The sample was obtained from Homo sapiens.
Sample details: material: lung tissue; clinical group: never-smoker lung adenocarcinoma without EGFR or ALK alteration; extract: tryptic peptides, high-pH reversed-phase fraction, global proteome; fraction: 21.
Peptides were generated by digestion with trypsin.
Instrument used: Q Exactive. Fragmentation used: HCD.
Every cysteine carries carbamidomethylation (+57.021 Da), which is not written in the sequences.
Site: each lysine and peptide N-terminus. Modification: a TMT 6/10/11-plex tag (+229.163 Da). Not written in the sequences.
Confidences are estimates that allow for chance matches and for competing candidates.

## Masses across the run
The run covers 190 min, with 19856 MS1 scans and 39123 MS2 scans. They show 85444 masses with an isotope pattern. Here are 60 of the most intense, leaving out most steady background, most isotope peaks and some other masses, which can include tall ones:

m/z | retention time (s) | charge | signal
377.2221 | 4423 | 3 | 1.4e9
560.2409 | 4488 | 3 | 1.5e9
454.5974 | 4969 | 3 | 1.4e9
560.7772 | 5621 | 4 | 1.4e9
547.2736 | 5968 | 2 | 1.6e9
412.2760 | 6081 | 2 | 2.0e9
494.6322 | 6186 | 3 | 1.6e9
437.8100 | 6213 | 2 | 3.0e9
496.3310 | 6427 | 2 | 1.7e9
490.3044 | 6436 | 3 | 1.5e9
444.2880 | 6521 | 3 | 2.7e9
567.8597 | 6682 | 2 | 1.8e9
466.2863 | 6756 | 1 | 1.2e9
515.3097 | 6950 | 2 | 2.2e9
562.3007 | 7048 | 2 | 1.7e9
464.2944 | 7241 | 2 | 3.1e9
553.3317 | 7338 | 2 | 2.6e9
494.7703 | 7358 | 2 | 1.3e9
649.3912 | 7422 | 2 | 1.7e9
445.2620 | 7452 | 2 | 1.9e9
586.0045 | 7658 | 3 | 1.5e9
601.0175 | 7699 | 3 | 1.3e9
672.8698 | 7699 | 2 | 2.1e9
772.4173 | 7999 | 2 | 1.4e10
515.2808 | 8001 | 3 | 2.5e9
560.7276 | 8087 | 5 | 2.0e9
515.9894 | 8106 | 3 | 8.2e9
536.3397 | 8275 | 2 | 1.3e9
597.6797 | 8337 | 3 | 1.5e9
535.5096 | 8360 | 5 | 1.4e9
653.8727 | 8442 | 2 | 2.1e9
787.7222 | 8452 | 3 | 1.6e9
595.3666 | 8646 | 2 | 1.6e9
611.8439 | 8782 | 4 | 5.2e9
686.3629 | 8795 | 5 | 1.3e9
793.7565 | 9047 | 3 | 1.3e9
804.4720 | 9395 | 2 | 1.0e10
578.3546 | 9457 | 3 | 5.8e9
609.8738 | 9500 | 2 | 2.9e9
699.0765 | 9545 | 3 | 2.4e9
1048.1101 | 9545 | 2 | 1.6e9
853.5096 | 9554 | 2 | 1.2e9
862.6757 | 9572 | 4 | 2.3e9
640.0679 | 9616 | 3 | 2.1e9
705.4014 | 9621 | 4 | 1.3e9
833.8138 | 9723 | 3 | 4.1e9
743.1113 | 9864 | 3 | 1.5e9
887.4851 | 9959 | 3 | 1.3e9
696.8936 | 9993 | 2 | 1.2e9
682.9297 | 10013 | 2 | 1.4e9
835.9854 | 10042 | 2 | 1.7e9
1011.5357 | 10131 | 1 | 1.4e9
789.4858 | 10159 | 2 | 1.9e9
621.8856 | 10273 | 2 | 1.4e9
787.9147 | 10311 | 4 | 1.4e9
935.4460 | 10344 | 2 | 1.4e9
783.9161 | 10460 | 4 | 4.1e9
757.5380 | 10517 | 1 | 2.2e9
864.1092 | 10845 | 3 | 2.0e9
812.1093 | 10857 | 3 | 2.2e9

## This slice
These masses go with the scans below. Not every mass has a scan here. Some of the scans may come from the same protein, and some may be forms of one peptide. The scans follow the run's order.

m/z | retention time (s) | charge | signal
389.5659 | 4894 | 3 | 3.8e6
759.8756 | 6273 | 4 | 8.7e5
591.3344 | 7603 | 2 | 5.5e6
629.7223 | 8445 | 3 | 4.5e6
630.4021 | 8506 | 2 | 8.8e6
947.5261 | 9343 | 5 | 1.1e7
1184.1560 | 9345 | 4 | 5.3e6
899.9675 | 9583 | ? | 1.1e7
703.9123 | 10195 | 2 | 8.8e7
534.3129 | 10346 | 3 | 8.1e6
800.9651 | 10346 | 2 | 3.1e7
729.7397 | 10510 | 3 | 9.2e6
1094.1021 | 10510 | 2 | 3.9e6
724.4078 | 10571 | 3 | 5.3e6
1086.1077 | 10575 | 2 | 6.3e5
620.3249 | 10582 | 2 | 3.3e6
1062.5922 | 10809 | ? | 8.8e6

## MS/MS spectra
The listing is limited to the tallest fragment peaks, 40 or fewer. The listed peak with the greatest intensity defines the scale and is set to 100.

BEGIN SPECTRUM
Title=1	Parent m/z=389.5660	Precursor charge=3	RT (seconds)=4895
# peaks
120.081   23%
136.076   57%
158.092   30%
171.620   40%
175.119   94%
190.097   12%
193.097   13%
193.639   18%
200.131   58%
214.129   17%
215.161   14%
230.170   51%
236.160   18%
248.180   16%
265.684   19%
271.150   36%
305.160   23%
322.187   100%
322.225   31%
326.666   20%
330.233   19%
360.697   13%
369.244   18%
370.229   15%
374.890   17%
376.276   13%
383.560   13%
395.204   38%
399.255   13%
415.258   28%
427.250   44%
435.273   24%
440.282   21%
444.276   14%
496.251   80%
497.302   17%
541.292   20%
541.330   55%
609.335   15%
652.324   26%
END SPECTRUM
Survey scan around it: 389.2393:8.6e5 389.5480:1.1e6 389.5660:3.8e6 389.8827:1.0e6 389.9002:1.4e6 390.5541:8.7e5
Rank 1: RATITGYR
Assignment confidence: very high
Protein: Fibronectin (FN1, P02751)
Annotated peaks:
175.119,y_1
395.204,y_3
496.251,y_4
609.335,y_5
193.639,b_1^2+
415.258,b_6^2+
158.092,y_1-NH3
440.282,b_2-NH3
541.330,b_3-NH3
383.560,prec-H2O^3+
136.076,imm(Y)
230.170,cleaved tag

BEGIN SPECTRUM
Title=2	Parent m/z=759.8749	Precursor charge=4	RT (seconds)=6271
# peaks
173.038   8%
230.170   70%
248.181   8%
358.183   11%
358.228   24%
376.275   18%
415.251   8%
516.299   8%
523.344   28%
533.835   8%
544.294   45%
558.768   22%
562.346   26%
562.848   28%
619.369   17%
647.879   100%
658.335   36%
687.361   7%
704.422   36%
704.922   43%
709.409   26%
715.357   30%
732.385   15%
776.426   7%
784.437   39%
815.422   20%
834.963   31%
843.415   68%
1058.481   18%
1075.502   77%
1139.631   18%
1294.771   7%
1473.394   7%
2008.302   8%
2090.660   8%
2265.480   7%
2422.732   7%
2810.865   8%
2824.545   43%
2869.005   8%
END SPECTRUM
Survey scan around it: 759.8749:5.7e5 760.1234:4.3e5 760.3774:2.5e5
Rank 1: QGENGQM(+15.99)MSCTCLGNGKGEFK
Assignment confidence: low
Runners-up: QGENGQMM(+15.99)SCTCLGNGKGEFK - low
Same sequence; the site is what is uncertain.
Protein: Fibronectin (FN1, P02751)
Annotated peaks (best match):
376.275,y_1
523.344,y_2
709.409,y_4
533.835,y_5^2+
562.346,y_6^2+
619.369,y_7^2+
647.879,y_8^2+
704.422,y_9^2+
784.437,y_10^2+
834.963,y_11^2+
358.228,b_1
415.251,b_2
544.294,b_3
658.335,b_4
715.357,b_5
843.415,b_6
516.299,a_3
687.361,a_5
815.422,a_6
230.170,cleaved tag
562.848,y_6^2+ isotope
704.922,y_9^2+ isotope

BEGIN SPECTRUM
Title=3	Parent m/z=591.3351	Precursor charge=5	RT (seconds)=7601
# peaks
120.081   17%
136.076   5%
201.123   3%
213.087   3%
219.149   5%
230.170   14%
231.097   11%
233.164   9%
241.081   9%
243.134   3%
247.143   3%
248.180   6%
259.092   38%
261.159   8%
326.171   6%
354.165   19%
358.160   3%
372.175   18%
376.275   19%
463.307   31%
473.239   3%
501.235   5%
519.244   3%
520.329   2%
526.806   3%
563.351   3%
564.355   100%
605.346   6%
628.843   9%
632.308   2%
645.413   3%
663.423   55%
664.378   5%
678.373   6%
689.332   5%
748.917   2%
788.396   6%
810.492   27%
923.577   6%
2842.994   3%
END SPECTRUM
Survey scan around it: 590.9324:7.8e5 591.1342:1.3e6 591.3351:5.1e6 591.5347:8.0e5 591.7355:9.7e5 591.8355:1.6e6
Rank 1: DTLTSRPAQGVVTTLENVSPPRRAR selected as M+2
Assignment confidence: low
Protein: Fibronectin (FN1, P02751), if the peptide is right
Annotated peaks:
526.806,y_9^2+
748.917,y_13^2+
628.843,b_10^2+
678.373,b_11^2+
230.170,cleaved tag

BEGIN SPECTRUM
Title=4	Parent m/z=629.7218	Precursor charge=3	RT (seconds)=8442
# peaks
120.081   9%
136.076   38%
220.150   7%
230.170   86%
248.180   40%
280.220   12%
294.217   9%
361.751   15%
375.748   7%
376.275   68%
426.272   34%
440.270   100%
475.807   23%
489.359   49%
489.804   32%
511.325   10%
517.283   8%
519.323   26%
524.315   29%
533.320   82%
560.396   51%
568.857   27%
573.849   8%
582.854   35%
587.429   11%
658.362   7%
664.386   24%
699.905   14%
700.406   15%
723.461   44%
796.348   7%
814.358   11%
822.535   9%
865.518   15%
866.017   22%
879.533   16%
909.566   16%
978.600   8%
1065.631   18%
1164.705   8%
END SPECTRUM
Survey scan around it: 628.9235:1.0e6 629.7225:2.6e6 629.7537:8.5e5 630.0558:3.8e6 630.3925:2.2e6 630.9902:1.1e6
Rank 1: KYEVSVYALK
Assignment confidence: very high
Protein: Fibronectin (FN1, P02751)
Annotated peaks:
376.275,y_1
489.359,y_2
560.396,y_3
723.461,y_4
822.535,y_5
909.566,y_6
587.429,b_1
294.217,b_1^2+
375.748,b_2^2+
879.533,b_3
440.270,b_3^2+
978.600,b_4
489.804,b_4^2+
1065.631,b_5
533.320,b_5^2+
1164.705,b_6
582.854,b_6^2+
664.386,b_7^2+
699.905,b_8^2+
524.315,b_5-H2O^2+
573.849,b_6-H2O^2+
136.076,imm(Y)
230.170,cleaved tag
700.406,b_8^2+ isotope

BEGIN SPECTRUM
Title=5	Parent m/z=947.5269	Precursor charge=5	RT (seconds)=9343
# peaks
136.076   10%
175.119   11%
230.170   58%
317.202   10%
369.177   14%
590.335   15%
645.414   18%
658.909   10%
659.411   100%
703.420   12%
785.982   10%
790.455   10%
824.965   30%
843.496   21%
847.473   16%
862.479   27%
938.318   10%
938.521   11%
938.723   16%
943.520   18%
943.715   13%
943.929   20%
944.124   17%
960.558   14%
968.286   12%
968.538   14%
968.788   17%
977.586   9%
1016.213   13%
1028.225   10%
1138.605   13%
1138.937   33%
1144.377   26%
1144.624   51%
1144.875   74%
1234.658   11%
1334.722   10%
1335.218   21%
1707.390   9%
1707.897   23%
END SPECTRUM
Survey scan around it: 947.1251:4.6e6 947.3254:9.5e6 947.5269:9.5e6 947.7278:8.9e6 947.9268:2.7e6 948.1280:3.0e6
Rank 1: STATISGLKPGVDYTITVYAVTGRGDSPASSKPISINYR selected as M+3
Assignment confidence: high
Protein: Fibronectin (FN1, P02751)
Annotated peaks:
175.119,y_1
862.479,y_7
824.965,y_13^2+
1234.658,y_21^2+
1334.722,y_23^2+
1707.390,y_30^2+
1138.605,y_30^3+
317.202,b_1
590.335,b_4
703.420,b_5
790.455,b_6
847.473,b_7
960.558,b_8
659.411,b_9^2+
785.982,b_12^2+
843.496,b_13^2+
1028.225,b_26^3+
1144.624,y_20-NH3^2+
943.520,prec-NH3^5+
369.177,PGVD internal
136.076,imm(Y)
230.170,cleaved tag
943.715,prec-NH3^5+ isotope
1138.937,y_30^3+ isotope
1335.218,y_23^2+ isotope
1707.897,y_30^2+ isotope

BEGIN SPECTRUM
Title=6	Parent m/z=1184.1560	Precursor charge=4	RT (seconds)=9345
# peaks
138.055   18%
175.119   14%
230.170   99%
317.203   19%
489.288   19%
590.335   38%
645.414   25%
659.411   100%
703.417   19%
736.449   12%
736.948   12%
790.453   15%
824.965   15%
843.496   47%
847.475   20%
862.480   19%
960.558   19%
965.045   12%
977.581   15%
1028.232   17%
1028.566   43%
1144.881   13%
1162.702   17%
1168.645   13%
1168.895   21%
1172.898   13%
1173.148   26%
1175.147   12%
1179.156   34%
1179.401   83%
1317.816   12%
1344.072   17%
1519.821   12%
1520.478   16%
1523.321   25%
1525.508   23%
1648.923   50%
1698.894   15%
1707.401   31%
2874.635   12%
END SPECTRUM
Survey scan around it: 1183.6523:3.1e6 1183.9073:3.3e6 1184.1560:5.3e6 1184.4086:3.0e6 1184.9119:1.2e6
Rank 1: STATISGLKPGVDYTITVYAVTGRGDSPASSKPISINYR selected as M+3
Assignment confidence: high
Protein: Fibronectin (FN1, P02751)
Annotated peaks:
175.119,y_1
862.480,y_7
1648.923,y_13
824.965,y_13^2+
1523.321,y_26^2+
1707.401,y_30^2+
317.203,b_1
489.288,b_3
590.335,b_4
703.417,b_5
790.453,b_6
847.475,b_7
960.558,b_8
1317.816,b_9
659.411,b_9^2+
736.449,b_11^2+
843.496,b_13^2+
1028.232,b_26^3+
1698.894,y_30-NH3^2+
1179.156,prec-NH3^4+
230.170,cleaved tag
736.948,b_11^2+ isotope
1028.566,b_26^3+ isotope
1179.401,prec-NH3^4+ isotope

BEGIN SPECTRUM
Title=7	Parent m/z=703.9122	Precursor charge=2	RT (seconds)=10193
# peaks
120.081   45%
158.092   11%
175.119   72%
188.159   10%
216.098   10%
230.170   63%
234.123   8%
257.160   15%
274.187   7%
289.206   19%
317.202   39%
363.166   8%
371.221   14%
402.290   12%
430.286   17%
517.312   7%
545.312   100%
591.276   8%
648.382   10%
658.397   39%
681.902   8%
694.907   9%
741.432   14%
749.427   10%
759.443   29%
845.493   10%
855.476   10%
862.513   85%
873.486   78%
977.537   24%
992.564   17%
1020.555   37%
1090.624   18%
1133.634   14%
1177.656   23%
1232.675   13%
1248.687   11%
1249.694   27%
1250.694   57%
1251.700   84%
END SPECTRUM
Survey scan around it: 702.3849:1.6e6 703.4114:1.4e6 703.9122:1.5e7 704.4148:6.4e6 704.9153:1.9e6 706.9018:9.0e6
Rank 1: SIDLTNFLVR
Assignment confidence: very high
Protein: Fibronectin (FN1, P02751)
Annotated peaks:
175.119,y_1
274.187,y_2
648.382,y_5
749.427,y_6
862.513,y_7
977.537,y_8
1090.624,y_9
317.202,b_1
430.286,b_2
545.312,b_3
658.397,b_4
759.443,b_5
873.486,b_6
1020.555,b_7
1133.634,b_8
158.092,y_1-NH3
257.160,y_2-NH3
845.493,y_7-NH3
741.432,b_5-H2O
855.476,b_6-H2O
289.206,a_1
402.290,a_2
517.312,a_3
992.564,a_7
694.907,prec-H2O^2+
216.098,TN internal
363.166,TNF internal
120.081,imm(F)
230.170,cleaved tag

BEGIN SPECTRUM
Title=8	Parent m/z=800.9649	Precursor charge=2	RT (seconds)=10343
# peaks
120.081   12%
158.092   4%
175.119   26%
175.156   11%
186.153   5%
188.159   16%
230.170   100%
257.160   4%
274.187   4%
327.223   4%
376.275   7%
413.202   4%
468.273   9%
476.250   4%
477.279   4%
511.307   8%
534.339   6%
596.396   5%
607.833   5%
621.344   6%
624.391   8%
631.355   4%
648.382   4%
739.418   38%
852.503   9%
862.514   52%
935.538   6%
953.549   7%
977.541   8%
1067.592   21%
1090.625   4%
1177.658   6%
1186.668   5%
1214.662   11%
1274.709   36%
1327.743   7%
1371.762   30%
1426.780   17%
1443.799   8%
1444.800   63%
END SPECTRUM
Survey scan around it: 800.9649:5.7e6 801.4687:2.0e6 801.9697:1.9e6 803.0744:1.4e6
Compared with scan 7, the neutral mass is about 194.11 Da heavier. Shared peaks include scan 7's y_1, y_2, y_5, y_7, y_8 and y_9. Shifted by that mass: scan 7's b_1 to 511.307 (b_3 here), b_2 to 624.391 (b_4 here), b_3 to 739.418 (b_5 here), b_4 to 852.503 (b_6 here), b_5 to 953.549 (b_7 here).
Rank 1: PPSIDLTNFLVR
Assignment confidence: very high
Protein: Fibronectin (FN1, P02751)
Annotated peaks:
175.119,y_1
274.187,y_2
534.339,y_4
648.382,y_5
862.514,y_7
977.541,y_8
1090.625,y_9
1177.658,y_10
1274.709,y_11
327.223,b_1
511.307,b_3
624.391,b_4
739.418,b_5
852.503,b_6
953.549,b_7
1067.592,b_8
1214.662,b_9
1327.743,b_10
158.092,y_1-NH3
257.160,y_2-NH3
631.355,y_5-NH3
935.538,b_7-H2O
596.396,a_4
1186.668,a_9
413.202,PSID internal
476.250,LTNF internal
120.081,imm(F)
230.170,cleaved tag

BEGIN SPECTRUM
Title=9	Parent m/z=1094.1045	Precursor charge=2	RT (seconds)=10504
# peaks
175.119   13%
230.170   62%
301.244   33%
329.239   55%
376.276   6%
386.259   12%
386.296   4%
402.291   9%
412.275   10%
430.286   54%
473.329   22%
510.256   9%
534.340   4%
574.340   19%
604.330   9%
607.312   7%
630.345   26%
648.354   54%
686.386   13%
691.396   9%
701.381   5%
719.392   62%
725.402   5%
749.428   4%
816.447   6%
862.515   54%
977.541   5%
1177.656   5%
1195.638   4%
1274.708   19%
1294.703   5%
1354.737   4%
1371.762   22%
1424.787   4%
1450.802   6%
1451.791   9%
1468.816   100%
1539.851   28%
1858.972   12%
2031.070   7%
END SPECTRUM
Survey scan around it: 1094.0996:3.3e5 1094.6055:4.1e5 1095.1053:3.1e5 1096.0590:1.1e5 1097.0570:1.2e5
Relative to scan 8, the neutral mass is about 586.28 Da heavier. The peaks in common include scan 8's y_1, y_4, y_7, y_8, y_10 and y_11.
Rank 1: VTW(+31.99)APPPSIDLTNFLVR
Assignment confidence: high
Protein: Fibronectin (FN1, P02751)
Annotated peaks:
175.119,y_1
534.340,y_4
749.428,y_6
862.515,y_7
977.541,y_8
1177.656,y_10
1274.708,y_11
1371.762,y_12
686.386,y_12^2+
1468.816,y_13
1858.972,y_16
329.239,b_1
430.286,b_2
648.354,b_3
719.392,b_4
816.447,b_5
1354.737,y_12-NH3
1450.802,y_13-H2O
1451.791,y_13-NH3
412.275,b_2-H2O
630.345,b_3-H2O
701.381,b_4-H2O
301.244,a_1
402.291,a_2
691.396,a_4
510.256,PPSID internal
607.312,PPPSID internal
230.170,cleaved tag

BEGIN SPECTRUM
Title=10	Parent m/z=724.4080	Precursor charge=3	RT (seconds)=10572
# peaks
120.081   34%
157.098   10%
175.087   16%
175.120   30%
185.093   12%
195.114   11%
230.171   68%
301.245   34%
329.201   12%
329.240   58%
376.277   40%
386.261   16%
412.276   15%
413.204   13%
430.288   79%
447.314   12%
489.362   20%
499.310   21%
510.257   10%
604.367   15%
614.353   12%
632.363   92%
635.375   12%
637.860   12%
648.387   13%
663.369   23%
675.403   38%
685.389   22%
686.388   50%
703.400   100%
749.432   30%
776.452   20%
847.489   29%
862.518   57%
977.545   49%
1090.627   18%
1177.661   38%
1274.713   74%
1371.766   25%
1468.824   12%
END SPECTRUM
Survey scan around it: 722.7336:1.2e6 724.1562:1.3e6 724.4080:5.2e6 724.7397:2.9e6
Compared with scan 9, this peptide measures about 15.99 Da lighter. The peaks in common include scan 9's y_6, y_7, y_8, y_10, y_11, y_12, y_12^2+ and y_13. Shifted by that mass: that scan's b_3 to 632.363, b_4 to 703.400.
Rank 1: VTW(+15.99)APPPSIDLTNFLVR
Assignment confidence: high
Protein: Fibronectin (FN1, P02751)
Annotated peaks:
175.120,y_1
648.387,y_5
749.432,y_6
862.518,y_7
977.545,y_8
1090.627,y_9
1177.661,y_10
1274.713,y_11
637.860,y_11^2+
1371.766,y_12
686.388,y_12^2+
1468.824,y_13
329.240,b_1
430.288,b_2
632.363,b_3
703.400,b_4
412.276,b_2-H2O
614.353,b_3-H2O
685.389,b_4-H2O
301.245,a_1
604.367,a_3
675.403,a_4
157.098,PS-CO internal
185.093,PS internal
195.114,PP internal
413.204,PSID internal
510.257,PPSID internal
120.081,imm(F)
230.171,cleaved tag

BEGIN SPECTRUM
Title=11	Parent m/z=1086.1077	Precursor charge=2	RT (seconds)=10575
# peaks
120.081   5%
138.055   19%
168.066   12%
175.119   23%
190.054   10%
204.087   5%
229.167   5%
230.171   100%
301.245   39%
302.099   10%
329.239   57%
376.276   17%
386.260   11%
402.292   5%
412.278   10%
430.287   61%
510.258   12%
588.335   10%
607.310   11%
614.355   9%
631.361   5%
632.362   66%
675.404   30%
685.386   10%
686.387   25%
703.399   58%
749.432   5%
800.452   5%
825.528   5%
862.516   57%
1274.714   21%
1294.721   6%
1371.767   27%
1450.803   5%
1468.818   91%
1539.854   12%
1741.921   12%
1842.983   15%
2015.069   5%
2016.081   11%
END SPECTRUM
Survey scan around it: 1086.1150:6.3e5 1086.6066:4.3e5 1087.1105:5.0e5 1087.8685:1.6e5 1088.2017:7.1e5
Same neutral mass as scan 10, at another charge and at about the same time. Recurring here: that scan's b_4, y_1, y_6, y_7, y_11, y_12, y_12^2+ and y_13.
Rank 1: VTW(+15.99)APPPSIDLTNFLVR
Assignment confidence: high
Protein: Fibronectin (FN1, P02751)
Annotated peaks:
175.119,y_1
749.432,y_6
862.516,y_7
1274.714,y_11
1371.767,y_12
686.387,y_12^2+
1468.818,y_13
1539.854,y_14
1741.921,y_15
1842.983,y_16
329.239,b_1
430.287,b_2
632.362,b_3
703.399,b_4
800.452,b_5
631.361,y_5-NH3
1450.803,y_13-H2O
412.278,b_2-H2O
614.355,b_3-H2O
685.386,b_4-H2O
301.245,a_1
402.292,a_2
675.404,a_4
510.258,PPSID internal
607.310,PPPSID internal
120.081,imm(F)
230.171,cleaved tag

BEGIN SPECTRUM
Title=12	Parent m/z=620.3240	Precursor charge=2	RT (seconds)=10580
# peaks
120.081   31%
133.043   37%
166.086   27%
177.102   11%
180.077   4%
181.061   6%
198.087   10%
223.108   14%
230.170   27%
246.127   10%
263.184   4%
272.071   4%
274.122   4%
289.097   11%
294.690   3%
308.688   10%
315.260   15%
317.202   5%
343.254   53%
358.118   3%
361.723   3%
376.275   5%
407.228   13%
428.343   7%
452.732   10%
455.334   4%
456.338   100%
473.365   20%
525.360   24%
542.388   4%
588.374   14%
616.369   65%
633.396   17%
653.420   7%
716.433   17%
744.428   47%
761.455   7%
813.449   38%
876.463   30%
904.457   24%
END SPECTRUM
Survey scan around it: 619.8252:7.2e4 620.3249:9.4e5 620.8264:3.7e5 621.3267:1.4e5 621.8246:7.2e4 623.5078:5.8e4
Rank 1: LLCQCLGF
Assignment confidence: very high
Protein: Fibronectin (FN1, P02751)
Annotated peaks:
166.086,y_1
223.108,y_2
343.254,b_1
456.338,b_2
616.369,b_3
744.428,b_4
904.457,b_5
315.260,a_1
428.343,a_2
588.374,a_3
716.433,a_4
876.463,a_5
246.127,LC-CO internal
274.122,LC internal
289.097,CQ internal
120.081,imm(F)
133.043,imm(C(cam))
230.170,cleaved tag

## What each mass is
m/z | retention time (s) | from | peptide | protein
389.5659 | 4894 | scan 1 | RATITGYR | FN1
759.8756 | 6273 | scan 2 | QGENGQM(+15.99)MSCTCLGNGKGEFK (site uncertain) | FN1
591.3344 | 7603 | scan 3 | DTLTSRPAQGVVTTLENVSPPRRAR selected as M+2 (uncertain) | FN1, if the peptide is right
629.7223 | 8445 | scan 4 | KYEVSVYALK | FN1
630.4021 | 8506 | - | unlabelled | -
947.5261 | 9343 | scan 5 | STATISGLKPGVDYTITVYAVTGRGDSPASSKPISINYR selected as M+3 | FN1
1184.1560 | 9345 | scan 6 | STATISGLKPGVDYTITVYAVTGRGDSPASSKPISINYR selected as M+3 | FN1
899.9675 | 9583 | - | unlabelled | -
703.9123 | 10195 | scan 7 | SIDLTNFLVR | FN1
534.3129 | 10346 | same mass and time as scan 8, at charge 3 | PPSIDLTNFLVR | FN1
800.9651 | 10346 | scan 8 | PPSIDLTNFLVR | FN1
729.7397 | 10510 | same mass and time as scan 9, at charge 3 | VTW(+31.99)APPPSIDLTNFLVR | FN1
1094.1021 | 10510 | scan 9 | VTW(+31.99)APPPSIDLTNFLVR | FN1
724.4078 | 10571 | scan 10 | VTW(+15.99)APPPSIDLTNFLVR | FN1
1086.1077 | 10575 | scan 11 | VTW(+15.99)APPPSIDLTNFLVR | FN1
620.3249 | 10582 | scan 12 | LLCQCLGF | FN1
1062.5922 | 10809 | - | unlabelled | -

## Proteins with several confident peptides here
- Scans 1, 2, 4, 5, 6, 7, 8, 9, 10, 11 and 12: 8 peptides of Fibronectin (FN1, P02751). These scans cover residues 1376-1392, 1473-1480, 1592-1630, 1878-1887, 2322-2329 and 2358-2378 of its 2477 residues. Scan 3 may belong here too.